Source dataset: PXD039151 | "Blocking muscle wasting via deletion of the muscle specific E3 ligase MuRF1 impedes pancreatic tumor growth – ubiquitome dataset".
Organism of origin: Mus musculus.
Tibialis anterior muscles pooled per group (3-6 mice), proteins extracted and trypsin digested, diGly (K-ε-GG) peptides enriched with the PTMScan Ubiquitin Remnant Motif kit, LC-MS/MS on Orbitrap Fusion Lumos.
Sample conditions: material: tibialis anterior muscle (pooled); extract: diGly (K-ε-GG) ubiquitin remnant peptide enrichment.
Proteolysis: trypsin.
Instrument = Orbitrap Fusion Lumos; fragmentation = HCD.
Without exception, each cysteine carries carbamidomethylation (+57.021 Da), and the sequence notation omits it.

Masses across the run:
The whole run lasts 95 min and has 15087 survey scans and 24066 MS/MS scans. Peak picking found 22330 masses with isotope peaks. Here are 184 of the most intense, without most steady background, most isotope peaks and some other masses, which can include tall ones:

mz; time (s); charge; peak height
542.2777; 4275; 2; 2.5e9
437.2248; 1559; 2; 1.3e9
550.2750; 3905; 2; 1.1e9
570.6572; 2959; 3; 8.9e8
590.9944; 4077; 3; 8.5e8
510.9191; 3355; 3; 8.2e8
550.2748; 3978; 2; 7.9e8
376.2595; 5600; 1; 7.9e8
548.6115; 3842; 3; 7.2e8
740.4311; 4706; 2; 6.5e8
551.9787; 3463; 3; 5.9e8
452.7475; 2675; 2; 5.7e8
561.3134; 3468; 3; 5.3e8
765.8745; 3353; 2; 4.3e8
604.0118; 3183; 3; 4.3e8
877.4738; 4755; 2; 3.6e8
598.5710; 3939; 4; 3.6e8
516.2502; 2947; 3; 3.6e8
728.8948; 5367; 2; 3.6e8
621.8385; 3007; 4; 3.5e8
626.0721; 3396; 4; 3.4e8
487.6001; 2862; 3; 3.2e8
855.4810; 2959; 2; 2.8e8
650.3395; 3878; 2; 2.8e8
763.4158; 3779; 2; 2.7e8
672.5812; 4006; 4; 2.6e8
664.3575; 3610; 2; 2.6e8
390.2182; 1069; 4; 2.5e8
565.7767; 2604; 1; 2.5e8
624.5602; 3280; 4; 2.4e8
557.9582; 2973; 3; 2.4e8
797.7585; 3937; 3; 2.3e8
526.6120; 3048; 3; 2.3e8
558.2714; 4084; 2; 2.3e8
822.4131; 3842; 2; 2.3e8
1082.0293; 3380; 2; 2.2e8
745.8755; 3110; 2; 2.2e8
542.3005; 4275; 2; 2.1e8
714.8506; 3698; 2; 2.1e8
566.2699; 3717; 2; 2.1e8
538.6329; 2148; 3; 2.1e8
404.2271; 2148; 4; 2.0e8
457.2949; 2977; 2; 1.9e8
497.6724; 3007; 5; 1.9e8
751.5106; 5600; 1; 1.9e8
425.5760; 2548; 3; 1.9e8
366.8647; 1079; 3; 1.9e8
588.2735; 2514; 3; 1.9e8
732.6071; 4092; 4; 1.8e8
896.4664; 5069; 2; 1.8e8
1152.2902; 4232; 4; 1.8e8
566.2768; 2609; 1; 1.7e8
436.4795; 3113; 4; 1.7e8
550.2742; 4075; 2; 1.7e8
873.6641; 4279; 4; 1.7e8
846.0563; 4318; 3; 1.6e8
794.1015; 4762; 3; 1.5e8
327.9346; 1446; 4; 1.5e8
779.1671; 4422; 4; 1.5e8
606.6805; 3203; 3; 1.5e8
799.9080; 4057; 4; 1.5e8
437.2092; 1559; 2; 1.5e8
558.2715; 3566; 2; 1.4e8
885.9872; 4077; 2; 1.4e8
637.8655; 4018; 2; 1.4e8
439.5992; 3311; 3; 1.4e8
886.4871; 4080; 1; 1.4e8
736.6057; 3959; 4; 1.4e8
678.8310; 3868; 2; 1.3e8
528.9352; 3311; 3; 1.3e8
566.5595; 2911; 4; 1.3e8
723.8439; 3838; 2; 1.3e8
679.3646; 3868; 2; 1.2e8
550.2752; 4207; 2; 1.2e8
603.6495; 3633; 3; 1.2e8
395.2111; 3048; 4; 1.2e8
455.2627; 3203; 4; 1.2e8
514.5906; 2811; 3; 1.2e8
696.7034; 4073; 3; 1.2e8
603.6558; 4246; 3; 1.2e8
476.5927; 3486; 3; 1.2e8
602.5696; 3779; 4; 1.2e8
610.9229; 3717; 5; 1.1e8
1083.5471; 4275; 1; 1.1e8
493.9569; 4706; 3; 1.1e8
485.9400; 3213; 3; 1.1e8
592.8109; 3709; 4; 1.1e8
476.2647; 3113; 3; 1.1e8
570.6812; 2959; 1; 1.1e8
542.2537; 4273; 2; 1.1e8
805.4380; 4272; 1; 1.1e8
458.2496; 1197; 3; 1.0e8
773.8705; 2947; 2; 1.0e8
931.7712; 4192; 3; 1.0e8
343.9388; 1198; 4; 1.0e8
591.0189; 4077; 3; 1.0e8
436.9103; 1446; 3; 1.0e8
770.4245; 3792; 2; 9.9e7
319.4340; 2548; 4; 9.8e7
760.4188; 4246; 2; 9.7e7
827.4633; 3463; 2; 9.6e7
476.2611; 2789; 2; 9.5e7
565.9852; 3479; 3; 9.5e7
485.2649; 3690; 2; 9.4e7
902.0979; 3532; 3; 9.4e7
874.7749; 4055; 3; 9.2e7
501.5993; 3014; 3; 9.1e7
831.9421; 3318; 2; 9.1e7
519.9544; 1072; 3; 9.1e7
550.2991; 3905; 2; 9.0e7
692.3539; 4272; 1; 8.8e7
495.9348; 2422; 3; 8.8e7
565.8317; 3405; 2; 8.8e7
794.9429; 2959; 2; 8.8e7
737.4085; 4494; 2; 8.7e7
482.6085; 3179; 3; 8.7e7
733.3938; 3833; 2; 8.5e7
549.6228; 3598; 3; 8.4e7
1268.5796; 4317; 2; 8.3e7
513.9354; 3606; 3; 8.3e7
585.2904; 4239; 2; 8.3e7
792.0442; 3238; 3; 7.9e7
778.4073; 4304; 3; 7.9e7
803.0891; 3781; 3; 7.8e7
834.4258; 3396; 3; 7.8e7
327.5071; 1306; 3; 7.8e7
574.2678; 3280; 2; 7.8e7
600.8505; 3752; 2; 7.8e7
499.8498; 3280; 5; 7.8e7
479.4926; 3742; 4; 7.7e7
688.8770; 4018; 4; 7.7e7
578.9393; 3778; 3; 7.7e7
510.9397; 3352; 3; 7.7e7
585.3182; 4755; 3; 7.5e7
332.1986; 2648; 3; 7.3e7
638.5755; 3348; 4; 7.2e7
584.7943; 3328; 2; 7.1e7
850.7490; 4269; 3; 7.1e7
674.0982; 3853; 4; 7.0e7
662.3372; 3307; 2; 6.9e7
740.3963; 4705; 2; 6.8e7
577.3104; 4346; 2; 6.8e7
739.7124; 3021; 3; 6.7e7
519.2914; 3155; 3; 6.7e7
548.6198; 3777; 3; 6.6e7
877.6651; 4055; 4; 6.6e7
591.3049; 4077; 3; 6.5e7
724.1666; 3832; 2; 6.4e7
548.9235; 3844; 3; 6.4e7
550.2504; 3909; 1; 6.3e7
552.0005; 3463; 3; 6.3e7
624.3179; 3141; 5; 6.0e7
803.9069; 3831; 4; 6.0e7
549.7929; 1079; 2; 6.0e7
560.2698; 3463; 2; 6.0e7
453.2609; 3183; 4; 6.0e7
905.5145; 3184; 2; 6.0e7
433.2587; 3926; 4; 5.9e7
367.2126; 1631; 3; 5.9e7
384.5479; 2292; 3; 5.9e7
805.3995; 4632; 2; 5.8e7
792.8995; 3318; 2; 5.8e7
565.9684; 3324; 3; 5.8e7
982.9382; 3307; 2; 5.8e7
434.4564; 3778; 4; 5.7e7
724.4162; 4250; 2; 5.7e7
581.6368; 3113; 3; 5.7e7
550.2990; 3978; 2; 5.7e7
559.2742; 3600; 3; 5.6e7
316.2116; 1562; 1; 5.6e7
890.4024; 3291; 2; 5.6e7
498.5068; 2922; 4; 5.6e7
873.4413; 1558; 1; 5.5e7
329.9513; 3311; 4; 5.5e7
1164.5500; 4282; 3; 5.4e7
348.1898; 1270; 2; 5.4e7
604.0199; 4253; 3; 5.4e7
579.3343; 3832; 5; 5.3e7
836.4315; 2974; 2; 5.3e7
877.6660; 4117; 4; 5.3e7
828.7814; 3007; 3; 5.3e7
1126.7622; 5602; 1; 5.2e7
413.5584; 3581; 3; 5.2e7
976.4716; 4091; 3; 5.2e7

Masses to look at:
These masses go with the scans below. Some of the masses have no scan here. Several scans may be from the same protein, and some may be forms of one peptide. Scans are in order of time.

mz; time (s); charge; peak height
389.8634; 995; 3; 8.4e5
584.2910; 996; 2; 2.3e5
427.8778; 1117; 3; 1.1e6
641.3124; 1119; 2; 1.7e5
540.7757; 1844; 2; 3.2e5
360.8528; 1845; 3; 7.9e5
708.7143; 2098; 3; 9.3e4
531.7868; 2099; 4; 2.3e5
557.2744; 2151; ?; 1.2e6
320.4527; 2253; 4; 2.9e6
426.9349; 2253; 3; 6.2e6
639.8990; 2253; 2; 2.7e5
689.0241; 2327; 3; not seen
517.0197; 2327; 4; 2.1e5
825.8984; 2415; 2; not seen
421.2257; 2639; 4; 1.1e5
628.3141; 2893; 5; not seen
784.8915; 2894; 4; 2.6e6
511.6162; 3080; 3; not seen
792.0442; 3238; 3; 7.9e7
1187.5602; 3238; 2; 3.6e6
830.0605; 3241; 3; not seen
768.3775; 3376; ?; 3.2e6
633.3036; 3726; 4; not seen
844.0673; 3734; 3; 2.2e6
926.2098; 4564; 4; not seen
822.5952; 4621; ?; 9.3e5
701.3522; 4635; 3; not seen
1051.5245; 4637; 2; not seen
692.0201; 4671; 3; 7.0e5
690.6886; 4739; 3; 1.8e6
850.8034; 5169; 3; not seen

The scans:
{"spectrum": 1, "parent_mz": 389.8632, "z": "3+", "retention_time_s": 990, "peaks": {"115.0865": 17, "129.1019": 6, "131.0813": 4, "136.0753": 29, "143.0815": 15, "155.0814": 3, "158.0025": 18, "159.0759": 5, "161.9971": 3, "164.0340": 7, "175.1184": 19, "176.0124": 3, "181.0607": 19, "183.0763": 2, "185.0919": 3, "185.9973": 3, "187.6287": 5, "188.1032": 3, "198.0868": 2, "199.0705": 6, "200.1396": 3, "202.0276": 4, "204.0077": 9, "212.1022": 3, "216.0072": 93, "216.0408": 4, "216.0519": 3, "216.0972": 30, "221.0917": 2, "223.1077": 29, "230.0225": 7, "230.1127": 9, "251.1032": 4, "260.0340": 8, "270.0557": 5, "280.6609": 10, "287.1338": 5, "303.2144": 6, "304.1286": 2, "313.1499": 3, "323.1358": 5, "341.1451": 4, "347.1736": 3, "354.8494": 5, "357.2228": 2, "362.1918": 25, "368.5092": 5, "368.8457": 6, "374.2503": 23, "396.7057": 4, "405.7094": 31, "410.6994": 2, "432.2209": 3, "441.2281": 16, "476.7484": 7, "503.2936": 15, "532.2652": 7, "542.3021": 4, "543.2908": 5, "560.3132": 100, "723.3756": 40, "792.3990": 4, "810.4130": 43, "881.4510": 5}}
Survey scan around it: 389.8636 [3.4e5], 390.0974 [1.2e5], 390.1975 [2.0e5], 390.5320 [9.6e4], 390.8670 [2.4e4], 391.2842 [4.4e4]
Peptide: SQAASYGEAKR [confident]
Protein: Myomesin 2 (Myom2, Q14BI5)
Matched peaks: y5 = 560.3132; y7 = 810.4130; y6 = 723.3756; y7++ = 405.7094; b2 = 216.0972; int(SY-CO) = 223.1077; immonium Y = 136.0753; y6++ = 362.1918; y3 = 374.2503; y1 = 175.1184; int(AA-CO) = 115.0865; y8++ = 441.2281; int(AA) = 143.0815; y4 = 503.2936; y5++ = 280.6609; int(AAS) = 230.1127; y10-NH3++ = 532.2652; y9++ = 476.7484; b2-NH3 = 199.0705; y2 = 303.2144; y8 = 881.4510; b3 = 287.1338; y3++ = 187.6287; int(AS) = 159.0759; y5-NH3 = 543.2908; b4-NH3 = 341.1451; y7-H2O++ = 396.7057; int(SY) = 251.1032; int(AS-CO) = 131.0813; y5-H2O = 542.3021; y7-H2O = 792.3990; y8-H2O++ = 432.2209; int(AAS-H2O) = 212.1022; a2 = 188.1032; int(AK) = 200.1396; b2-H2O = 198.0868; int(YG) = 221.0917; y3-NH3 = 357.2228

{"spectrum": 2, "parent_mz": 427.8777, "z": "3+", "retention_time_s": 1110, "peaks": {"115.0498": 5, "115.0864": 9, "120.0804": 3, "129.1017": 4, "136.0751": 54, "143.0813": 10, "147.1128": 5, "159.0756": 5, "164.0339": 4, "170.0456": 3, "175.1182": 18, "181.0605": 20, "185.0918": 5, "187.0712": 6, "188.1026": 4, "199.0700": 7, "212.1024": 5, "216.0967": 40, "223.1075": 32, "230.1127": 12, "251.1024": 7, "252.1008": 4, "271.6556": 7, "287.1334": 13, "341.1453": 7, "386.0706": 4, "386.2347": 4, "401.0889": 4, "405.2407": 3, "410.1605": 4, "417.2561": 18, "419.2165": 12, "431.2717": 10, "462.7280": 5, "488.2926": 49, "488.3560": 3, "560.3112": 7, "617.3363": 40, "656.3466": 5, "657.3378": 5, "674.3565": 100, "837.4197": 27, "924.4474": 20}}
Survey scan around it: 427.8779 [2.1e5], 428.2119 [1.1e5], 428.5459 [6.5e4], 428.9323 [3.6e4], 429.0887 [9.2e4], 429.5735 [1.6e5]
Against scan 1, the neutral mass is about 114.04 Da heavier. Recurring here: that scan's b2, b3 and y1. Shifted by that mass: scan 1's y2 to 417.2561, y3 to 488.2926, y4 to 617.3363, y5 to 674.3565, y6 to 837.4197.
Peptide: SQAASYGEAK[GG]R [confident]
Protein: Myomesin 2 (Myom2, Q14BI5)
Matched peaks: y5 = 674.3565; immonium Y = 136.0751; y3 = 488.2926; b2 = 216.0967; y4 = 617.3363; int(SY-CO) = 223.1075; y6 = 837.4197; y7 = 924.4474; y1 = 175.1182; y2 = 417.2561; b3 = 287.1334; y6++ = 419.2165; int(AAS) = 230.1127; int(AA) = 143.0813; int(AA-CO) = 115.0864; int(SY) = 251.1024; b4-NH3 = 341.1453; b2-NH3 = 199.0700; int(GE) = 187.0712; int(AS) = 159.0756; y5-H2O = 656.3466; y5-NH3 = 657.3378; int(AAS-H2O) = 212.1024; y7++ = 462.7280; a2 = 188.1026

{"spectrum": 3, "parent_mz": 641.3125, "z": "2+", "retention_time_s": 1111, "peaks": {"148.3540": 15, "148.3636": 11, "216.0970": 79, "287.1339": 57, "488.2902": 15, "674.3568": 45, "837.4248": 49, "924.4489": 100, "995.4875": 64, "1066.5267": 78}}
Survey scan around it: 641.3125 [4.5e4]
The same neutral mass as scan 2, at another charge and at about the same time. The peaks in common include scan 2's b2, b3, y3, y5, y6 and y7.
Peptide: SQAASYGEAK[GG]R [confident]
Protein: Myomesin 2 (Myom2, Q14BI5)
Matched peaks: y7 = 924.4489; b2 = 216.0970; y9 = 1066.5267; y8 = 995.4875; b3 = 287.1339; y6 = 837.4248; y5 = 674.3568; y3 = 488.2902

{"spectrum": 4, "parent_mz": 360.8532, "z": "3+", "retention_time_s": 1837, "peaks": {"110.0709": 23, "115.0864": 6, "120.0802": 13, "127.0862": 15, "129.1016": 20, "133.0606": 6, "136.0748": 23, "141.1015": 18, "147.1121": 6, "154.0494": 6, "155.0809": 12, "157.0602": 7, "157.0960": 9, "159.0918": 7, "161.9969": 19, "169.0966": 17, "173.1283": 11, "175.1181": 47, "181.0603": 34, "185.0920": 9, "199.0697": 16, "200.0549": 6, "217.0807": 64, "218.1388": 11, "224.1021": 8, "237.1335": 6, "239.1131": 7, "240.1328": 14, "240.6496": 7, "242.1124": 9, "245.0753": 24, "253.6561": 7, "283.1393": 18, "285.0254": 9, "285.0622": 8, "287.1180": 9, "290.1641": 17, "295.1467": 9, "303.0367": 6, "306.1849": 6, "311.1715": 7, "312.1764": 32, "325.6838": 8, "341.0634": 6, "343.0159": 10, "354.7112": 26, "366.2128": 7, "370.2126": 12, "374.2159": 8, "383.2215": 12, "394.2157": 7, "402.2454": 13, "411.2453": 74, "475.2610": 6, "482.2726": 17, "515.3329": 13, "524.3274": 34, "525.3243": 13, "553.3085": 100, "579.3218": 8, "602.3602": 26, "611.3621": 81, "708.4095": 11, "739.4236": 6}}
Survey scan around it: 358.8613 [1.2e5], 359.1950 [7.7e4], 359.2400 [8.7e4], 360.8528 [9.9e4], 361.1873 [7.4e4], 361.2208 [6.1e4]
Peptide: DEAGPSIVHR [confident]
Protein: Actin, alpha skeletal muscle (Acta1, P68134) (or a close relative)
Matched peaks: y5 = 611.3621; y3 = 411.2453; a2 = 217.0807; y1 = 175.1181; y4 = 524.3274; y2 = 312.1764; y6++ = 354.7112; b2 = 245.0753; immonium H = 110.0709; int(GP-CO) = 127.0862; y7++ = 383.2215; int(GP) = 155.0809; y6 = 708.4095; int(PS) = 185.0920; y2-NH3 = 295.1467; int(GPS) = 242.1124; int(PS-CO) = 157.0960; int(GPS-H2O) = 224.1021; y7-H2O++ = 374.2159; y3-NH3 = 394.2157; y5++ = 306.1849; int(VH) = 237.1335

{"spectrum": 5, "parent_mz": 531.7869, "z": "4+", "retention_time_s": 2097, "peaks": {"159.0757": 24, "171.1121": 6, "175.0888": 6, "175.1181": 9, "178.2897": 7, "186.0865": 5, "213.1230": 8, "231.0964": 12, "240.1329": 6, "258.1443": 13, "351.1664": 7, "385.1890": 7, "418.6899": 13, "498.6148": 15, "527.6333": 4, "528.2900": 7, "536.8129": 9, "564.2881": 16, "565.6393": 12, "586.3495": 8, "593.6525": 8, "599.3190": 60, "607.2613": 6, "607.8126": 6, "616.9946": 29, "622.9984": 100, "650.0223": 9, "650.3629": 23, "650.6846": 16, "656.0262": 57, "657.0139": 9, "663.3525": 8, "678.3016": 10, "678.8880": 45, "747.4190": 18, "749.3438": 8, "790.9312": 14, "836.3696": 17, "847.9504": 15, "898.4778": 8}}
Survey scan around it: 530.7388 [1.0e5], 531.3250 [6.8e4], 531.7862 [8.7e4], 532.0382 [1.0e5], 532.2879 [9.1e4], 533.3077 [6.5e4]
Peptide: SAVATNSHGQVSTNAAVVVRR [confident]
Protein: Myomesin 2 (Myom2, Q14BI5)
Matched peaks: y18+++ = 622.9984; y17+++ = 599.3190; y19+++ = 656.0262; y13++ = 678.8880; b2 = 159.0757; y14++ = 747.4190; b20+++ = 650.6846; y14+++ = 498.6148; y16++ = 847.9504; y15++ = 790.9312; b3 = 258.1443; y16+++ = 565.6393; y1 = 175.1181; y10++ = 536.8129; y11++ = 586.3495; y17++ = 898.4778; b3-H2O = 240.1329; int(AV) = 171.1121; int(GQ) = 186.0865; y15+++ = 527.6333

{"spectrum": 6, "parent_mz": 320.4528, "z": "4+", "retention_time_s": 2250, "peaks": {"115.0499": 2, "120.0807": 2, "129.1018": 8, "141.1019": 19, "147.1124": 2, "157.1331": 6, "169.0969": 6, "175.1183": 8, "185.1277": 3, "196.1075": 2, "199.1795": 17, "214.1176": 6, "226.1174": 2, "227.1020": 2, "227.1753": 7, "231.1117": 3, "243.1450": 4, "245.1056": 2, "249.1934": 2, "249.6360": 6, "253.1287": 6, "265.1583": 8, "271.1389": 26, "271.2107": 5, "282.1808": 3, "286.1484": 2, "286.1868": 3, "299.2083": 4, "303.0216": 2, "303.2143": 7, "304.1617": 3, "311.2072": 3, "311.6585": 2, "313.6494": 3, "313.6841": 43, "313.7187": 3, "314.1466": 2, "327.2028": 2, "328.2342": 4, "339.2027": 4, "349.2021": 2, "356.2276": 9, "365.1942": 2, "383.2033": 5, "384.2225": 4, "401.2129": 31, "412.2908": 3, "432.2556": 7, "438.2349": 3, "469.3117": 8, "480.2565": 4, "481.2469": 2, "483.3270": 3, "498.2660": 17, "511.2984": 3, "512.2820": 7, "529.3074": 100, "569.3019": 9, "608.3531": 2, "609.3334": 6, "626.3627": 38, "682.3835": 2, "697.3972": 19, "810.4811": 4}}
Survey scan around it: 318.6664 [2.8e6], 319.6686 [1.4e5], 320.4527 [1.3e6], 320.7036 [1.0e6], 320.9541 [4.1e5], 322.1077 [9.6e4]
Peptide: IK[GG]IIAPPERK [confident]
Protein: Actin, alpha skeletal muscle (Acta1, P68134) (or a close relative)
Matched peaks: y4 = 529.3074; y5++ = 313.6841; y5 = 626.3627; y6 = 697.3972; int(AP-CO) = 141.1019; int(II-CO) = 199.1795; b2 = 356.2276; y4++ = 265.1583; y1-H2O = 129.1018; b3 = 469.3117; y4-NH3 = 512.2820; y2 = 303.2143; int(II) = 227.1753; y3 = 432.2556; int(AP) = 169.0969; int(IA-CO) = 157.1331; y5-NH3 = 609.3334; int(PER) = 383.2033; y7 = 810.4811; int(PPER) = 480.2565; a2 = 328.2342; b2-NH3 = 339.2027; y2-NH3 = 286.1868; int(IAP) = 282.1808; y4-H2O = 511.2984; int(IA) = 185.1277; y6++ = 349.2021; int(PE) = 227.1020; int(ER) = 286.1484; int(PER-H2O) = 365.1942; y1 = 147.1124; y5-H2O = 608.3531

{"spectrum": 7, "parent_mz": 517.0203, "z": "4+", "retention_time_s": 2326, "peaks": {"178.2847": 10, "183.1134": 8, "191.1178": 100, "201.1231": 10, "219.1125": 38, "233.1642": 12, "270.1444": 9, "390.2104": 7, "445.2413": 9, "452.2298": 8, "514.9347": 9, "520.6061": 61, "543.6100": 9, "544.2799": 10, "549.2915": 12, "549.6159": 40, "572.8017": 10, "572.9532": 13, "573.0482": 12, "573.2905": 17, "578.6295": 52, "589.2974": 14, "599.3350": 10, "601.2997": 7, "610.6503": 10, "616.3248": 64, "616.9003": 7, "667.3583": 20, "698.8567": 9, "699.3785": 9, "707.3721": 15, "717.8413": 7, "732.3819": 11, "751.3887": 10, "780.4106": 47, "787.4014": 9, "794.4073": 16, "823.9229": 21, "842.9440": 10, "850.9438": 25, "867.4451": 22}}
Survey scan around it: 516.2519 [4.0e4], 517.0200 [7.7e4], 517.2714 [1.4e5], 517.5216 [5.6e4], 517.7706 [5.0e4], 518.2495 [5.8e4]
Peptide: AFLSSPEHVNRPINGNGKQ [fairly confident]
Protein: Glutathione S-transferase P 1 (Gstp1, P19157) (or a close relative)
Matched peaks: a2 = 191.1178; y17+++ = 616.3248; y14+++ = 520.6061; b16+++ = 578.6295; y14++ = 780.4106; y15+++ = 549.6159; b2 = 219.1125; b16++ = 867.4451; y15++ = 823.9229; y12++ = 667.3583; y10++ = 549.2915; int(LS) = 201.1231; y12+++ = 445.2413; int(LS-H2O) = 183.1134

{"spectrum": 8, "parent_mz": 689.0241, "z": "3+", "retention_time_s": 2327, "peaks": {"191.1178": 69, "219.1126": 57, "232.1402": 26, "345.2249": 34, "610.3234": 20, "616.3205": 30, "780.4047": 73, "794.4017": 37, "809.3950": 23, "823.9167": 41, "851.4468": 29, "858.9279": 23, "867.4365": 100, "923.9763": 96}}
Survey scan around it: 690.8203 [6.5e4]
Same neutral mass as scan 7, in a different charge state and at about the same time. The peaks in common include that scan's b2, b16++, y14++, y15++ and y17+++.
Peptide: AFLSSPEHVNRPINGNGKQ [tentative]
Protein: Glutathione S-transferase P 1 (Gstp1, P19157) (or a close relative), if the peptide is right
Matched peaks: b16++ = 867.4365; y17++ = 923.9763; y14++ = 780.4047; a2 = 191.1178; b2 = 219.1126; y15++ = 823.9167; y17+++ = 616.3205; b16-NH3++ = 858.9279

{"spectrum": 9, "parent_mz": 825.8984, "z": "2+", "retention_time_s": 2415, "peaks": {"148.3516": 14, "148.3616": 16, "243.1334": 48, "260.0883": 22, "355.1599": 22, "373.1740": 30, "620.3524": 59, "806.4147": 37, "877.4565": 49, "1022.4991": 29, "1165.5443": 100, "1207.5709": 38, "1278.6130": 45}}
Peptide: DGSLICQAGEPGKYR [fairly confident]
Protein: Myomesin 2 (Myom2, Q14BI5)
Matched peaks: y10 = 1165.5443; y5 = 620.3524; y8 = 877.4565; y11 = 1278.6130; y7 = 806.4147; b4 = 373.1740; b4-H2O = 355.1599; b3 = 260.0883

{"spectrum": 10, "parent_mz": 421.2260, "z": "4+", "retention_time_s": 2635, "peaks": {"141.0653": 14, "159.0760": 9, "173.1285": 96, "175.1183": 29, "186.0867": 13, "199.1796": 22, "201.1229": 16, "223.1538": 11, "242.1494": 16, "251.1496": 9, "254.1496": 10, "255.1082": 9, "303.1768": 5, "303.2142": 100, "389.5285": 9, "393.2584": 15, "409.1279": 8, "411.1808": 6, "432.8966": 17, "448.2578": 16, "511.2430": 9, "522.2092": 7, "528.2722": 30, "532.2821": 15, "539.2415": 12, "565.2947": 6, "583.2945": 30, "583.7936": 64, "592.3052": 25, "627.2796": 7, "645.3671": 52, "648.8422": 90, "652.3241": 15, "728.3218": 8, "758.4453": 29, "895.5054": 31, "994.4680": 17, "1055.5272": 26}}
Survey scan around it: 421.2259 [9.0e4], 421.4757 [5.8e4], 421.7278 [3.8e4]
Peptide: GGASIIQCHILNDKR [confident]
Protein: WD repeat-containing protein 48 (Wdr48, Q8BH57)
Matched peaks: y2 = 303.2142; int(SI-CO) = 173.1285; y10++ = 648.8422; y9-NH3++ = 583.7936; y5 = 645.3671; y7 = 895.5054; y8++ = 528.2722; y9-H2O++ = 583.2945; y1 = 175.1183; y6 = 758.4453; y8 = 1055.5272; y9++ = 592.3052; y10+++ = 432.8966; y7++ = 448.2578; int(SI) = 201.1229; int(IQ) = 242.1494; y4 = 532.2821; int(AS-H2O) = 141.0653; b3 = 186.0867; int(IQCH) = 539.2415; int(HI-CO) = 223.1538; b4-H2O = 255.1082; int(AS) = 159.0760; int(HI) = 251.1496; int(CHI) = 411.1808

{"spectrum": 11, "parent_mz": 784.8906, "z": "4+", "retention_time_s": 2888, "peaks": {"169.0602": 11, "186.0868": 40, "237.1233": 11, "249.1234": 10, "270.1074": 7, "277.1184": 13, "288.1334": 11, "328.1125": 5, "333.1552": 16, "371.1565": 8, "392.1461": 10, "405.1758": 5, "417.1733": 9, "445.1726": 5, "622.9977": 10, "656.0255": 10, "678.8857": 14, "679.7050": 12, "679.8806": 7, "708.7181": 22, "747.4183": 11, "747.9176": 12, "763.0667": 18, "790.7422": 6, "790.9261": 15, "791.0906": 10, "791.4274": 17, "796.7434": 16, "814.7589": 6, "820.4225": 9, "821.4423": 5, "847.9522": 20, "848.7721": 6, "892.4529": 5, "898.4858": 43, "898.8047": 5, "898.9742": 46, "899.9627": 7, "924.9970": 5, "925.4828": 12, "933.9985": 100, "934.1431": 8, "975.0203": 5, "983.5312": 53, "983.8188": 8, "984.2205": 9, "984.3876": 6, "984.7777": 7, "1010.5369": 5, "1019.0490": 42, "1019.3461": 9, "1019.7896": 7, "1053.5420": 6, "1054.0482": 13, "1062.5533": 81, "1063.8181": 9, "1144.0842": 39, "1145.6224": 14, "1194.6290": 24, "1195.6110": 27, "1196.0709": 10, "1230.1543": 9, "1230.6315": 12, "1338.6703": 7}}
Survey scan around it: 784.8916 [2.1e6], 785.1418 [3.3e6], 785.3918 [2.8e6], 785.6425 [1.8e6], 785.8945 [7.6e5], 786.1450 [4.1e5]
Against scan 5, this peptide measures about 1012.41 Da heavier. The peaks in common include scan 5's y13++, y14++, y15++, y16++, y17++, y18+++ and y19+++.
Peptide: ANFEDTATYSAVATNSHGQVSTNAAVVVRR [confident]
Protein: Myomesin 2 (Myom2, Q14BI5)
Matched peaks: y18++ = 933.9985; y21++ = 1062.5533; y19++ = 983.5312; y17++ = 898.4858; y20++ = 1019.0490; b2 = 186.0868; y22++ = 1144.0842; y23++ = 1194.6290; y21+++ = 708.7181; y16++ = 847.9522; y22+++ = 763.0667; y15++ iso1 = 791.4274; b3 = 333.1552; y23+++ = 796.7434; y15++ = 790.9261; y13++ = 678.8857; y21-NH3++ = 1054.0482; int(FE) = 277.1184; y18-NH3++ = 925.4828; y14++ iso1 = 747.9176; y20+++ = 679.7050; b2-NH3 = 169.0602; y14++ = 747.4183; int(FED) = 392.1461; y18+++ = 622.9977; y19+++ = 656.0255; int(FE-CO) = 249.1234; y24++ = 1230.1543; y24+++ = 820.4225; y21-H2O++ = 1053.5420; y19-NH3++ = 975.0203; y20-NH3++ = 1010.5369; b4-NH3 = 445.1726; y18-H2O++ = 924.9970; y26+++ = 892.4529

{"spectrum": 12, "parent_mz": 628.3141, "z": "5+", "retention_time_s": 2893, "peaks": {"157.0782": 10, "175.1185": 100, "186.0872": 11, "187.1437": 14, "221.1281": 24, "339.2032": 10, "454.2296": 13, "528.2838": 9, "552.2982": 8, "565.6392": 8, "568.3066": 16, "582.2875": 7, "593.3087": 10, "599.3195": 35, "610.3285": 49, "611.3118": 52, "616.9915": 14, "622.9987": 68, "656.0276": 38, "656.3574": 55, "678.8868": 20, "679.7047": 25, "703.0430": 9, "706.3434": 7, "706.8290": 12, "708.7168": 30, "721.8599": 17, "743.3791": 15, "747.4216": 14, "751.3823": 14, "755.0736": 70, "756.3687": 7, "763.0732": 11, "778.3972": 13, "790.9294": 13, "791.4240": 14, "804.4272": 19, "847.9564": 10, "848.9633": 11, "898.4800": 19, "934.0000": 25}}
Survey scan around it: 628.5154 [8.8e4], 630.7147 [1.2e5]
Peptide: ANFEDTATYSAVATNSHGQVSTNAAVVVRR at M+1 [fairly confident]
Protein: Myomesin 2 (Myom2, Q14BI5)
Matched peaks: y1 = 175.1185; y18+++ = 622.9987; y19+++ iso1 = 656.3574; y19+++ = 656.0276; y17+++ = 599.3195; y21+++ = 708.7168; y18++ = 934.0000; y20+++ = 679.7047; y13++ = 678.8868; y17++ = 898.4800; y15++ iso1 = 791.4240; y14++ = 747.4216; y15++ = 790.9294; b2 = 186.0872; y22+++ = 763.0732; y16++ = 847.9564; y16+++ = 565.6392

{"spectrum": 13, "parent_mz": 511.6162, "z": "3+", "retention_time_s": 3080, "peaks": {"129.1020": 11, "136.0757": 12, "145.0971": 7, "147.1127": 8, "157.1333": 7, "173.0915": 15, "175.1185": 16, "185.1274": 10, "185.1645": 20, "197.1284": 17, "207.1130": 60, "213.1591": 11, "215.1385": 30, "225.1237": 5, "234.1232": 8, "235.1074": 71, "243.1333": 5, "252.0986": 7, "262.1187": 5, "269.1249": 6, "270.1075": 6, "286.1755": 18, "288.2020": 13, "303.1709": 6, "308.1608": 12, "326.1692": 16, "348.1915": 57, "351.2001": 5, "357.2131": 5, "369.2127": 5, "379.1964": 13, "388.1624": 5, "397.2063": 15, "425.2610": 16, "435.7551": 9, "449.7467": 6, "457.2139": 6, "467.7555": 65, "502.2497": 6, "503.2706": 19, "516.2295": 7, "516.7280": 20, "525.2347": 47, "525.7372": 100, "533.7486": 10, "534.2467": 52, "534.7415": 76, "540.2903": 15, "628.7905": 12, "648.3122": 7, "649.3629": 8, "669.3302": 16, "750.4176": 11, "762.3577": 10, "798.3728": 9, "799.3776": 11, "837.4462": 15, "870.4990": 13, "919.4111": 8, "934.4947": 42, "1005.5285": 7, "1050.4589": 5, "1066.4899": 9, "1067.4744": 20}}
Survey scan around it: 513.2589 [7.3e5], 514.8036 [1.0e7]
Peptide: EITALAPSTM[Oxidation]K[GG]IK [fairly confident]; EITALAPSTM[Oxidation]KIK[GG] [doubtful]
The site of the modification is ambiguous.
Protein: Actin, alpha skeletal muscle (Acta1, P68134) (or a close relative)
Matched peaks (first sequence): y7++ = 467.7555; y7 = 934.4947; a2 = 215.1385; y8++ = 503.2706; int(ITA) = 286.1755; b3-H2O = 326.1692; b4-H2O = 397.2063; y6 = 837.4462; y7-CH4SO = 870.4990; y1-H2O = 129.1020; y5 = 750.4176; y7-CH4SO++ = 435.7551; y1 = 147.1127; y4 = 649.3629; y8 = 1005.5285; int(TALA) = 357.2131; b2-H2O = 225.1237; int(LAPS) = 369.2127; b2 = 243.1333

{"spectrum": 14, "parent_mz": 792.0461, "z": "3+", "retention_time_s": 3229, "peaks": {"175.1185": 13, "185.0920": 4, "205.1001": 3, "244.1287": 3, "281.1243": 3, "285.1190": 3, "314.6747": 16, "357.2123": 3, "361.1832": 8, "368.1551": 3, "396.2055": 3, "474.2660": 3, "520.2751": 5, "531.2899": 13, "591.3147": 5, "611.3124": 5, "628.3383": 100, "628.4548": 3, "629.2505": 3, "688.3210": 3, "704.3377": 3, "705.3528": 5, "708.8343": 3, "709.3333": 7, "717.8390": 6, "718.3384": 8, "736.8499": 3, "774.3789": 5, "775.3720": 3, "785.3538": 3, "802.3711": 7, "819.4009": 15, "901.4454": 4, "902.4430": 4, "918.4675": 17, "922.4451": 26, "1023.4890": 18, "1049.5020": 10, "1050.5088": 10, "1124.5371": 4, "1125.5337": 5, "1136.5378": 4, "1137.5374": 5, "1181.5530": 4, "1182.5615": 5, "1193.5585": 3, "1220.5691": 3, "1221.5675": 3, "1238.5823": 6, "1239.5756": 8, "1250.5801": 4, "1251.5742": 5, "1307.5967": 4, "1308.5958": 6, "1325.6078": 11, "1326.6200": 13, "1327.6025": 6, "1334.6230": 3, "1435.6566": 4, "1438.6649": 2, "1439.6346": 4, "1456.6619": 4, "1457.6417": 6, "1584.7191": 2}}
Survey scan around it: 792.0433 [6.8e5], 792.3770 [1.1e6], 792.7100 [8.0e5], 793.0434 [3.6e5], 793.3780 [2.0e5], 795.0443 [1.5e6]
Peptide: KDLYANNVMSGGTTMYPGIADR [confident]
Protein: Actin, alpha skeletal muscle (Acta1, P68134)
Matched peaks: y6 = 628.3383; y8 = 922.4451; y9 = 1023.4890; b8 = 918.4675; y6++ = 314.6747; b7 = 819.4009; y13 iso1 = 1326.6200; y1 = 175.1185; y5 = 531.2899; y13 = 1325.6078; b9 iso1 = 1050.5088; b9 = 1049.5020; y12 iso1 = 1239.5756; y3 = 361.1832; b14-H2O++ iso1 = 718.3384; b7-NH3 = 802.3711; y13-NH3 = 1308.5958; b14-H2O++ = 717.8390; y12 = 1238.5823; b6 = 705.3528; b4 = 520.2751; y7-NH3 = 774.3789; y11 iso1 = 1182.5615; b10 iso1 = 1137.5374; y6-NH3 = 611.3124; y10 iso1 = 1125.5337; b5 = 591.3147; b12 iso1 = 1251.5742; b10 = 1136.5378; y14 = 1456.6619; y13-H2O = 1307.5967; y10 = 1124.5371; y11 = 1181.5530; b12 = 1250.5801; y14-NH3 = 1439.6346; b8-NH3 iso1 = 902.4430; b14-NH3 = 1435.6566; b8-NH3 = 901.4454; b6-NH3 = 688.3210; y12-NH3 = 1221.5675; y4 = 474.2660; y7++ = 396.2055; b3 = 357.2123; b2 = 244.1287; b11 = 1193.5585; y12-H2O = 1220.5691

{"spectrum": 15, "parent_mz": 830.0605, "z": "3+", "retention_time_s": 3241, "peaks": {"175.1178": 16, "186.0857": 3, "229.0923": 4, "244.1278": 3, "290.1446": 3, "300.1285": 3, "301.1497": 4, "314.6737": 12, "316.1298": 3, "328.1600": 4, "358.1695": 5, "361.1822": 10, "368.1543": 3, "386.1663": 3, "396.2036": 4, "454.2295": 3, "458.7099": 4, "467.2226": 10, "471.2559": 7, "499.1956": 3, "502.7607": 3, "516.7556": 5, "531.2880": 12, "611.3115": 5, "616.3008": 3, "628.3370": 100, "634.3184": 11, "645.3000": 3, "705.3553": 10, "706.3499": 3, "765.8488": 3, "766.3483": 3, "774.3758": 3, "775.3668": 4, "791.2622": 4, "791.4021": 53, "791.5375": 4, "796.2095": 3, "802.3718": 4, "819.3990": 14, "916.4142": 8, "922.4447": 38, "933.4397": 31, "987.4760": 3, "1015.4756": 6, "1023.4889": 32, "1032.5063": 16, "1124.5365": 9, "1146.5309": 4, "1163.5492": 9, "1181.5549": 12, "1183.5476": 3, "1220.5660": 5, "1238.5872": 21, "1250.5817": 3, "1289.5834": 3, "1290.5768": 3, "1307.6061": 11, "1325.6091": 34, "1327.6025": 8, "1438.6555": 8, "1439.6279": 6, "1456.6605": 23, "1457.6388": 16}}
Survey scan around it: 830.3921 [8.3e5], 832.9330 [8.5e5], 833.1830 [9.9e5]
Against scan 14, the neutral mass is about 114.04 Da heavier. The peaks in common include that scan's y7++, y8, y9, y10, y11, y12, y13 and y14. Shifted by that mass: that scan's b2 to 358.1695, b3 to 471.2559, b4 to 634.3184, b5 to 705.3553, b6 to 819.3990.
Peptide: K[GG]DLYANNVMSGGTTMYPGIADR [confident]
Protein: Actin, alpha skeletal muscle (Acta1, P68134)
Matched peaks: y6 = 628.3370; y7 = 791.4021; y8 = 922.4447; y13 = 1325.6091; y9 = 1023.4889; b7 = 933.4397; y14 = 1456.6605; y12 = 1238.5872; b8 = 1032.5063; y1 = 175.1178; b6 = 819.3990; y5 = 531.2880; y11 = 1181.5549; y6++ = 314.6737; b4 = 634.3184; b11 = 1307.6061; y3 = 361.1822; b7++ = 467.2226; b5 = 705.3553; b9 = 1163.5492; y10 = 1124.5365; b7-NH3 = 916.4142; y14-H2O = 1438.6555; b3 = 471.2559; b8-NH3 = 1015.4756; y14-NH3 = 1439.6279; y6-NH3 = 611.3115; y12-H2O = 1220.5660; b8++ = 516.7556; b2 = 358.1695; int(NN) = 229.0923; y7++ = 396.2036; int(NNV) = 328.1600; b9-NH3 = 1146.5309; b6-NH3 = 802.3718; b7-NH3++ = 458.7099; b10 = 1250.5817; b11-NH3 = 1290.5768; y7-NH3 = 774.3758; int(ANN) = 300.1285; b11-H2O++ = 645.3000; b11-H2O = 1289.5834; b3-NH3 = 454.2295; int(AN) = 186.0857; y2 = 290.1446; b4-H2O = 616.3008

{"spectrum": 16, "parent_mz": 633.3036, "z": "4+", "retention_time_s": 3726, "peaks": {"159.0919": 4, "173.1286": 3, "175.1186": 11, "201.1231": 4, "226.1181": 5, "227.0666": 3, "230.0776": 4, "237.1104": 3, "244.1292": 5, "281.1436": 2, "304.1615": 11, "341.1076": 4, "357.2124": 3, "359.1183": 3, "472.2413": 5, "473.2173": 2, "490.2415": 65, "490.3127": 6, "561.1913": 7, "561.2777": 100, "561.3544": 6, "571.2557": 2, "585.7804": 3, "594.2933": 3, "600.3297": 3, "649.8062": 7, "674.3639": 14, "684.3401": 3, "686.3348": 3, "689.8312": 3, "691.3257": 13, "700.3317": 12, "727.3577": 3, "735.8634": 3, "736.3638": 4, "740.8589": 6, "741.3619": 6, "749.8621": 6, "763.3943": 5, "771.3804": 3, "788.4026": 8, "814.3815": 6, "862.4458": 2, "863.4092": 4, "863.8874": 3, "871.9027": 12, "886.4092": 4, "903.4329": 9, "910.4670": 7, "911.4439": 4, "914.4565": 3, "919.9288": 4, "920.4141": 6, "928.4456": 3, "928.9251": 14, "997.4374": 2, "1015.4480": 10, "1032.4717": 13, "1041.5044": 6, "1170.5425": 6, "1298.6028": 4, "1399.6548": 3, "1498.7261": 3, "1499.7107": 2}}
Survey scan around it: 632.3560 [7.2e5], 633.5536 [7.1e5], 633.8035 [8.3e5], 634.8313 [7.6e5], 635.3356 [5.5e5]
Peptide: DKLDKYFMEQTVEDNLAWER [confident]
Protein: Myomesin 2 (Myom2, Q14BI5)
Matched peaks: y4 = 561.2777; y3 = 490.2415; b15++ = 928.9251; y5 = 674.3639; b11-H2O++ = 691.3257; y8 = 1032.4717; b14++ = 871.9027; b11++ = 700.3317; y1 = 175.1186; y2 = 304.1615; y8-NH3 = 1015.4480; y7 = 903.4329; y6 = 788.4026; b10++ = 649.8062; b7 = 910.4670; b8 = 1041.5044; b12-NH3++ = 741.3619; b15-NH3++ = 920.4141; b12-H2O++ = 740.8589; b12++ = 749.8621; b13++ = 814.3815; b9 = 1170.5425; b2-H2O = 226.1181; b4 = 472.2413; b2 = 244.1292; b6 = 763.3943; y7-NH3 = 886.4092; b10 = 1298.6028; immonium W = 159.0919; b15-H2O++ = 919.9288; int(EDN-H2O) = 341.1076; int(TV) = 201.1231; int(DN) = 230.0776; b5 = 600.3297; int(TV-CO) = 173.1286; b11 = 1399.6548; y3-NH3++ = 237.1104; b9++ = 585.7804; b12 = 1498.7261; int(EDN) = 359.1183; b3 = 357.2124; y6-NH3 = 771.3804; y3-NH3 = 473.2173; y4++ = 281.1436

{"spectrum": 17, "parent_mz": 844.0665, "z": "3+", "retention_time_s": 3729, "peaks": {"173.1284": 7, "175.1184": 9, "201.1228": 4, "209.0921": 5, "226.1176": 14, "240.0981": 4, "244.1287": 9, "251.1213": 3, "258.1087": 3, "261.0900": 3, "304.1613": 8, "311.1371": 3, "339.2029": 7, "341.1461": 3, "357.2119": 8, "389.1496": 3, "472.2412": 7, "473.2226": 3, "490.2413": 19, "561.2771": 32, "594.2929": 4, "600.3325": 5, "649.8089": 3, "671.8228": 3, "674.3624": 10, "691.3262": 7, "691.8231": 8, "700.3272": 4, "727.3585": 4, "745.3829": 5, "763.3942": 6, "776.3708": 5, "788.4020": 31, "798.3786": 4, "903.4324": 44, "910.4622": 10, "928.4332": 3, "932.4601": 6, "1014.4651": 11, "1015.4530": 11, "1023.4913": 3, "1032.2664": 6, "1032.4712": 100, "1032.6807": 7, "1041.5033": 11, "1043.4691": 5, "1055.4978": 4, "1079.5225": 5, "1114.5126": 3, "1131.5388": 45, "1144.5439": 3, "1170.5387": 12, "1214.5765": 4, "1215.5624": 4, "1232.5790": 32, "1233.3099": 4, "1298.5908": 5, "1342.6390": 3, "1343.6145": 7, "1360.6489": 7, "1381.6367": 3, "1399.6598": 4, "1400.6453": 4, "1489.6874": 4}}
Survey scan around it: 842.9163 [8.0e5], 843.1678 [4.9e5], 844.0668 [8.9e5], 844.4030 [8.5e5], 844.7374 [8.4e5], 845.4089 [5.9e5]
The same neutral mass as scan 16, at another charge and at about the same time. Shared peaks include that scan's y1, y2, y3, y4, y5, y6, y7 and y8.
Peptide: DKLDKYFMEQTVEDNLAWER [confident]
Protein: Myomesin 2 (Myom2, Q14BI5)
Matched peaks: y8 = 1032.4712; y9 = 1131.5388; y7 = 903.4324; y4 = 561.2771; y10 = 1232.5790; y6 = 788.4020; y3 = 490.2413; b2-H2O = 226.1176; b9 = 1170.5387; y8-H2O = 1014.4651; y8-NH3 = 1015.4530; b8 = 1041.5033; y5 = 674.3624; b7 = 910.4622; b2 = 244.1287; y1 = 175.1184; b11-NH3++ = 691.8231; y2 = 304.1613; b3 = 357.2119; b4 = 472.2412; b11-H2O++ = 691.3262; y11 = 1360.6489; y11-NH3 = 1343.6145; b3-H2O = 339.2029; int(TV-CO) = 173.1284; b6 = 763.3942; b10 = 1298.5908; b5 = 600.3325; b6-H2O = 745.3829; int(TV) = 201.1228; y10-NH3 = 1215.5624; b11++ = 700.3272; y12 = 1489.6874; int(EQ-H2O) = 240.0981; b11 = 1399.6598; y10-H2O = 1214.5765; b10++ = 649.8089; int(YF) = 311.1371; b11-H2O = 1381.6367; int(EQ) = 258.1087; int(ME) = 261.0900; y9-NH3 = 1114.5126; int(MEQ) = 389.1496; b8-H2O = 1023.4913; y11-H2O++ = 671.8228; y11-H2O = 1342.6390

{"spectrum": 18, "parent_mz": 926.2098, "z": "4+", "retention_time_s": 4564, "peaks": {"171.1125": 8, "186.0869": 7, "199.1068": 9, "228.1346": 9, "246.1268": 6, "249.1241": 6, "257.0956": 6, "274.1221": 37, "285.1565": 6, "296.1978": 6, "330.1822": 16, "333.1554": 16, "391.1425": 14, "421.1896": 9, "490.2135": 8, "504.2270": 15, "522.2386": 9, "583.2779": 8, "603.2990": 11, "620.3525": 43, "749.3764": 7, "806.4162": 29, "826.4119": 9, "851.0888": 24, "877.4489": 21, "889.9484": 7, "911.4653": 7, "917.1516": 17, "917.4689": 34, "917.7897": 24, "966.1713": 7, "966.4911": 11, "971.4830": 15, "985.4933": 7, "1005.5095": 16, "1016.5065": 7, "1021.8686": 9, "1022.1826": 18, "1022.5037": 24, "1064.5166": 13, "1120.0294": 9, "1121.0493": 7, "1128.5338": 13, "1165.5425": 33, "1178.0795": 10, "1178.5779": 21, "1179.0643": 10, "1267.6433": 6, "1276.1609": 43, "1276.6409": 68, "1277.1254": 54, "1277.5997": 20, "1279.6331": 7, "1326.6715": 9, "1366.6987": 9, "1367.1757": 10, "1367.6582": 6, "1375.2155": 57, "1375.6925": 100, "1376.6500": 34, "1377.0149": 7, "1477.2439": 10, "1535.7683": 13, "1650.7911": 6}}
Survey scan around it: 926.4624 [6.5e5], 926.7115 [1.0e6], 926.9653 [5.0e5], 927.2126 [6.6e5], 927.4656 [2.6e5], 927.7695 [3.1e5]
Relative to scan 9, this peptide measures about 2051.03 Da heavier. The peaks in common include scan 9's y5, y7, y8 and y10.
Peptide: LCFTVQGFPTPVVQWYKDGSLICQAGEPGKYR [confident]
Protein: Myomesin 2 (Myom2, Q14BI5)
Matched peaks: y24++ = 1375.2155; y22++ = 1276.1609; y5 = 620.3525; b2 = 274.1221; y10 = 1165.5425; y7 = 806.4162; y22+++ = 851.0888; y8 = 877.4489; y20++ iso1 = 1178.5779; int(QGF) = 333.1554; y9 = 1005.5095; b4-H2O = 504.2270; y17++ = 971.4830; y14 = 1535.7683; y18++ = 1064.5166; y19++ = 1128.5338; b5-H2O = 603.2990; y20++ = 1178.0795; b26++ = 1477.2439; b3 = 421.1896; int(VQ) = 228.1346; y19-NH3++ = 1120.0294; y24-NH3++ = 1366.6987; y23++ = 1326.6715; int(PT) = 199.1068; b4 = 522.2386; y10++ = 583.2779; int(PT-CO) = 171.1125; y25+++ = 966.1713; y16++ = 889.9484; b6 = 749.3764; int(QG) = 186.0869; int(VQG) = 285.1565; int(PVV) = 296.1978; y15 = 1650.7911; int(FT) = 249.1241; a2 = 246.1268; y22-NH3++ = 1267.6433

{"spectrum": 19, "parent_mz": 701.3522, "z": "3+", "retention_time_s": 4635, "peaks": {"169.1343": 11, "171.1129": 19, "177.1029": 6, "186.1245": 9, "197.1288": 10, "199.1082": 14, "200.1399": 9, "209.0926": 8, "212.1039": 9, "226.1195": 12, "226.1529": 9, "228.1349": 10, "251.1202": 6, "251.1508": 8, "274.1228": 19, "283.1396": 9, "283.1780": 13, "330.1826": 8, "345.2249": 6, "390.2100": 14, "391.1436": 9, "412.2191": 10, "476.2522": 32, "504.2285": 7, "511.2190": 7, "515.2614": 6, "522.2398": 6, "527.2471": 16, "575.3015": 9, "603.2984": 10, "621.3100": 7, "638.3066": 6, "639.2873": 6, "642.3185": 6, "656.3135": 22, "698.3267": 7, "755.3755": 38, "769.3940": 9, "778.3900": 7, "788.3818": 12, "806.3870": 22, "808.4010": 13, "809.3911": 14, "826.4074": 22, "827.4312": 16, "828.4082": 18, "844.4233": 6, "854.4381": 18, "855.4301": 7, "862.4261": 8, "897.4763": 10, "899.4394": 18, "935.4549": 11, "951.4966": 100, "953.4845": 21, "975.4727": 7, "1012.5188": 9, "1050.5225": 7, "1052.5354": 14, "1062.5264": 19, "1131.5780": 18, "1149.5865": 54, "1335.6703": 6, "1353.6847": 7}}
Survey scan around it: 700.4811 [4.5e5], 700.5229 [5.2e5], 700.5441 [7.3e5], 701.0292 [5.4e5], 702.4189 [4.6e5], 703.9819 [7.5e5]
Peptide: LCFTVQGFPTPVVQW[Dioxidation]YK [fairly confident]
Protein: Myomesin 2 (Myom2, Q14BI5)
Matched peaks: y7 = 951.4966; y9 = 1149.5865; y5 = 755.3755; y7++ = 476.2522; b7 = 806.3870; y4 = 656.3135; int(PT-CO) = 171.1129; b2 = 274.1228; y9-H2O = 1131.5780; y6 = 854.4381; int(PT) = 199.1082; y8 = 1052.5354; b7-H2O = 788.3818; int(PV-CO) = 169.1343; b8-H2O = 935.4549; int(VQ) = 228.1349; int(PV) = 197.1288; b5-H2O = 603.2984; int(VQ-CO) = 200.1399; y9++ = 575.3015; b4-H2O = 504.2285; y11 = 1353.6847; y3-NH3 = 511.2190; a7 = 778.3900; b5 = 621.3100; b9 = 1050.5225; y11-H2O = 1335.6703; b4 = 522.2398; y4-NH3 = 639.2873

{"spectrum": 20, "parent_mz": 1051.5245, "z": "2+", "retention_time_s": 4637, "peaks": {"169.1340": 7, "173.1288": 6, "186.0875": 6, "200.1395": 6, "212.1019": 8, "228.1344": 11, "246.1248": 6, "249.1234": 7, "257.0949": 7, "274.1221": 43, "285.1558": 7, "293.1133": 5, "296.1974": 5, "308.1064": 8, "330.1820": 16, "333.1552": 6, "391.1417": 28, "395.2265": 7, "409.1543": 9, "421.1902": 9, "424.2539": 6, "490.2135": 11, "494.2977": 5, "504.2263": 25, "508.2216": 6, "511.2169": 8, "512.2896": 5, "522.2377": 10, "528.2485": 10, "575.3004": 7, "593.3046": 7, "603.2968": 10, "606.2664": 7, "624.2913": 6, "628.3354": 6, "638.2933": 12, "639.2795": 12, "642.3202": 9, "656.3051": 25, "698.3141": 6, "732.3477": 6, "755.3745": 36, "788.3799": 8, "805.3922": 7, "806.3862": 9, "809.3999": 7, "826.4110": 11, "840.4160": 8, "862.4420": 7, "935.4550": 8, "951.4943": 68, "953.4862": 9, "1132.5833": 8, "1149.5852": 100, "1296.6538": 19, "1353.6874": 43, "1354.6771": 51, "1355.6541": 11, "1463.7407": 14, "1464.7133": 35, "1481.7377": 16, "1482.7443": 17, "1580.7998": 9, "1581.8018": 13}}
The same neutral mass as scan 19, at another charge and at about the same time. Shared peaks include that scan's b4, b7, y4, y5, y7, y9, y9++ and y11.
Peptide: LCFTVQGFPTPVVQW[Dioxidation]YK [fairly confident]
Protein: Myomesin 2 (Myom2, Q14BI5)
Matched peaks: y9 = 1149.5852; y7 = 951.4943; b2 = 274.1221; y11 = 1353.6874; y5 = 755.3745; y12-NH3 = 1464.7133; int(CFT-H2O) = 391.1417; y4 = 656.3051; b4-H2O = 504.2263; y10 = 1296.6538; y12 iso1 = 1482.7443; y12 = 1481.7377; y12-H2O = 1463.7407; y13 iso1 = 1581.8018; y4-NH3 = 639.2795; y4-H2O = 638.2933; int(VQ) = 228.1344; y3 = 528.2485; b5-H2O = 603.2968; b4 = 522.2377; int(CFT) = 409.1543; y13 = 1580.7998; b7 = 806.3862; int(PVVQW[Dioxidation]) = 642.3202; b3 = 421.1902; y9-NH3 = 1132.5833; b8-H2O = 935.4550; y3-NH3 = 511.2169; b7-H2O = 788.3799; int(CF) = 308.1064; int(VQG) = 285.1558; int(PTPV) = 395.2265; int(FT) = 249.1234; y9++ = 575.3004; int(PVVQW[Dioxidation]Y) = 805.3922; int(CFTV) = 508.2216; int(QG) = 186.0875; int(VQ-CO) = 200.1395; int(QGF) = 333.1552; int(PVVQ) = 424.2539; a2 = 246.1248; b6-NH3 = 732.3477; int(PVV) = 296.1974; int(PTPVV) = 494.2977

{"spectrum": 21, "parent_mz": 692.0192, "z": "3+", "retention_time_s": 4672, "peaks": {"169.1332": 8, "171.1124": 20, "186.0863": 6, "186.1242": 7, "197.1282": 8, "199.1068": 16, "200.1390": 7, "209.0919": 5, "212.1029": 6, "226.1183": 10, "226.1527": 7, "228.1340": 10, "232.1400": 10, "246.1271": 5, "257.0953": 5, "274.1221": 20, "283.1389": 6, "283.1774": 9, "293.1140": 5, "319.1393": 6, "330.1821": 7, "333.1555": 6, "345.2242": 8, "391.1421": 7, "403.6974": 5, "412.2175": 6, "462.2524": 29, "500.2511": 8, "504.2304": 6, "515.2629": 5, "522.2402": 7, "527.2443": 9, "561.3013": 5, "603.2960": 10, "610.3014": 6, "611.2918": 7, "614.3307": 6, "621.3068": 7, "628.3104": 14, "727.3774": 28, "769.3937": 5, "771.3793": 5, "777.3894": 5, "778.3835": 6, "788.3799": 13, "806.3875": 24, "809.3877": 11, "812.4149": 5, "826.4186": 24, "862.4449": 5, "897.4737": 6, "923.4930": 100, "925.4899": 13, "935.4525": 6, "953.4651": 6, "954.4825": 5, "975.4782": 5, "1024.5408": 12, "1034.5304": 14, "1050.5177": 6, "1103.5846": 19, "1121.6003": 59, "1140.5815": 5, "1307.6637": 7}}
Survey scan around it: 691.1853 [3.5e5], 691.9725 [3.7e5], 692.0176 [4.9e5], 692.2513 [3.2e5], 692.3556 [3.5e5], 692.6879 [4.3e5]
Compared with scan 20, this peptide measures about 28.00 Da lighter. The peaks in common include that scan's b2, b4 and b7. Moved by the same mass: that scan's y3 to 500.2511, y4 to 628.3104, y5 to 727.3774, y7 to 923.4930, y9 to 1121.6003.
Peptide: LCFTVQGFPTPVVQW[Trp->Kynurenin]YK [fairly confident]
Protein: Myomesin 2 (Myom2, Q14BI5)
Matched peaks: y7 = 923.4930; y9 = 1121.6003; y7++ = 462.2524; y5 = 727.3774; b7 = 806.3875; int(PT-CO) = 171.1124; b2 = 274.1221; y9-H2O = 1103.5846; int(PT) = 199.1068; y4 = 628.3104; b7-H2O = 788.3799; y8 = 1024.5408; b5-H2O = 603.2960; int(VQ) = 228.1340; int(PV-CO) = 169.1332; int(PV) = 197.1282; y3 = 500.2511; b5 = 621.3068; b4 = 522.2402; int(VQ-CO) = 200.1390; b8-H2O = 935.4525; int(QGF) = 333.1555; b9 = 1050.5177; y4-H2O = 610.3014; b8 = 953.4651; b4-H2O = 504.2304; int(PVVQW[Trp->Kynurenin]) = 614.3307; int(QG) = 186.0863; int(QW[Trp->Kynurenin]) = 319.1393; int(PVVQW[Trp->Kynurenin]Y) = 777.3894; y9++ = 561.3013; a2 = 246.1271

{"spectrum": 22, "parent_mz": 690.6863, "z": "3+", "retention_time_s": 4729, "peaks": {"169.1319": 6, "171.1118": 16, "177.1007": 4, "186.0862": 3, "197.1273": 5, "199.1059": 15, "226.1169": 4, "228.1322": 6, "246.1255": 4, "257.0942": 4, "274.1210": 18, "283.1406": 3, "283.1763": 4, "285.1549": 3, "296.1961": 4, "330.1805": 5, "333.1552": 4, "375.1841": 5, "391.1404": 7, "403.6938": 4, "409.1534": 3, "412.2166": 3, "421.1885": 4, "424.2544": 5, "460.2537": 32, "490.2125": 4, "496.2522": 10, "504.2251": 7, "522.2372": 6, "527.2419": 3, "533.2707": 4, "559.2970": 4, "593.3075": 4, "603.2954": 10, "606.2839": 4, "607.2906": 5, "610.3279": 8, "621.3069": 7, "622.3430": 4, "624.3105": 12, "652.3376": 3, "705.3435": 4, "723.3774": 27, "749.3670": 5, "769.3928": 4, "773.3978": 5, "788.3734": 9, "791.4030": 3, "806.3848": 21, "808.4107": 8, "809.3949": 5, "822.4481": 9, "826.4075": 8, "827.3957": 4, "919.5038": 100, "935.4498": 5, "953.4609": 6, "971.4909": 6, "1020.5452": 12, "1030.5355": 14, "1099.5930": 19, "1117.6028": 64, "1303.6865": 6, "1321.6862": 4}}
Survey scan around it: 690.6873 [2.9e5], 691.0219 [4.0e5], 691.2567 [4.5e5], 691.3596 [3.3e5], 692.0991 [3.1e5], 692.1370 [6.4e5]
Against scan 21, this peptide measures about 4.00 Da lighter. The peaks in common include that scan's b2, b4, b5, b7 and b8. Moved by the same mass, divided by the ion's charge: scan 21's y3 to 496.2522, y4 to 624.3105, y5 to 723.3774, y7 to 919.5038, y7++ to 460.2537.
Peptide: LCFTVQGFPTPVVQWYK [confident]
Protein: Myomesin 2 (Myom2, Q14BI5)
Matched peaks: y7 = 919.5038; y9 = 1117.6028; y7++ = 460.2537; y5 = 723.3774; b7 = 806.3848; y9-H2O = 1099.5930; b2 = 274.1210; int(PT-CO) = 171.1118; int(PT) = 199.1059; y8 = 1020.5452; y4 = 624.3105; b5-H2O = 603.2954; y3 = 496.2522; b7-H2O = 788.3734; y6 = 822.4481; int(PVVQW) = 610.3279; int(CFT-H2O) = 391.1404; b5 = 621.3069; b4-H2O = 504.2251; b4 = 522.2372; b8 = 953.4609; int(PV-CO) = 169.1319; int(VQ) = 228.1322; y11-H2O = 1303.6865; int(PVVQ) = 424.2544; y4-NH3 = 607.2906; b8-H2O = 935.4498; int(PV) = 197.1273; b6 = 749.3670; int(PVVQWY) = 773.3978; int(QGF) = 333.1552; b3 = 421.1885; a2 = 246.1255; y9++ = 559.2970; a5 = 593.3075; int(PVV) = 296.1961; y11 = 1321.6862; y11-H2O++ = 652.3376; int(CFT) = 409.1534; int(VQG) = 285.1549; int(QG) = 186.0862

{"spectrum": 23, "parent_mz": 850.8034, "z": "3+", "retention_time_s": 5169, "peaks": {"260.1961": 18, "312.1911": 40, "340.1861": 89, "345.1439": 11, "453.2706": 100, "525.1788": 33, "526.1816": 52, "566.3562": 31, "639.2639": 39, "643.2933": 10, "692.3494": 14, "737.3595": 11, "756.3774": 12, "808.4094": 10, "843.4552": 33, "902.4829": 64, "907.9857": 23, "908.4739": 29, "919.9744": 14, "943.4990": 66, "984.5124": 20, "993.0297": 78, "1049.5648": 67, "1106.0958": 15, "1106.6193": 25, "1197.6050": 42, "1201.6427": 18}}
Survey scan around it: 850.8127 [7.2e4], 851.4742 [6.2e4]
Peptide: unknown

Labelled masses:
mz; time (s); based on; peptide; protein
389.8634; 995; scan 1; SQAASYGEAKR; Myom2
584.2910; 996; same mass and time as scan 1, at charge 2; SQAASYGEAKR; Myom2
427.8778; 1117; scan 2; SQAASYGEAK[GG]R; Myom2
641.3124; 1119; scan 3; SQAASYGEAK[GG]R; Myom2
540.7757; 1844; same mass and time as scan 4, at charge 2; DEAGPSIVHR; Acta1 (or a close relative)
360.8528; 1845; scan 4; DEAGPSIVHR; Acta1 (or a close relative)
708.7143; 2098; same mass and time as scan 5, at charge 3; SAVATNSHGQVSTNAAVVVRR; Myom2
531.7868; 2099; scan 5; SAVATNSHGQVSTNAAVVVRR; Myom2
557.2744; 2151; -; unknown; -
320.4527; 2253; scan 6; IK[GG]IIAPPERK; Acta1 (or a close relative)
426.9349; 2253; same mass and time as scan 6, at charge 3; IK[GG]IIAPPERK; Acta1 (or a close relative)
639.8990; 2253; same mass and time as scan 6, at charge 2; IK[GG]IIAPPERK; Acta1 (or a close relative)
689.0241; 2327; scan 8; AFLSSPEHVNRPINGNGKQ (uncertain); Gstp1 (or a close relative), if the peptide is right
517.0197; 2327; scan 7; AFLSSPEHVNRPINGNGKQ; Gstp1 (or a close relative)
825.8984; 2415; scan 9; DGSLICQAGEPGKYR; Myom2
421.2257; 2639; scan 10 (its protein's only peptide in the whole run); GGASIIQCHILNDKR; Wdr48 (rests on one peptide)
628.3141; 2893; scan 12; ANFEDTATYSAVATNSHGQVSTNAAVVVRR at M+1; Myom2
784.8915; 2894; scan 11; ANFEDTATYSAVATNSHGQVSTNAAVVVRR; Myom2
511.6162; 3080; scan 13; EITALAPSTM[Oxidation]K[GG]IK (site uncertain); Acta1 (or a close relative)
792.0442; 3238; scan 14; KDLYANNVMSGGTTMYPGIADR; Acta1
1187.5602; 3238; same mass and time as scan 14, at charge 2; KDLYANNVMSGGTTMYPGIADR; Acta1
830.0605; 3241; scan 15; K[GG]DLYANNVMSGGTTMYPGIADR; Acta1
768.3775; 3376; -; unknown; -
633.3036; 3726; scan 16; DKLDKYFMEQTVEDNLAWER; Myom2
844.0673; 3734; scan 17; DKLDKYFMEQTVEDNLAWER; Myom2
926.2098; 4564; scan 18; LCFTVQGFPTPVVQWYKDGSLICQAGEPGKYR; Myom2
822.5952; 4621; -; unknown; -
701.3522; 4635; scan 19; LCFTVQGFPTPVVQW[Dioxidation]YK; Myom2
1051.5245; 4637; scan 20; LCFTVQGFPTPVVQW[Dioxidation]YK; Myom2
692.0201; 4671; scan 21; LCFTVQGFPTPVVQW[Trp->Kynurenin]YK; Myom2
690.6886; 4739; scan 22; LCFTVQGFPTPVVQWYK; Myom2
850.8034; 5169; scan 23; unknown; -

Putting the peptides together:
- Scans 1, 2, 3, 5, 9, 11, 12, 16, 17, 18, 19, 20, 21 and 22: 7 peptides of Myomesin 2 (Myom2, Q14BI5). These scans cover residues 91-101, 124-143, 173-204 and 219-248 of its 1463 residues.
- Scans 4, 6, 13, 14 and 15: 4 peptides of Actin, alpha skeletal muscle (Acta1, P68134). These scans cover residues 293-314, 318-338 and 365-374 of its 377 residues. 3 of the peptides could also come from a close relative.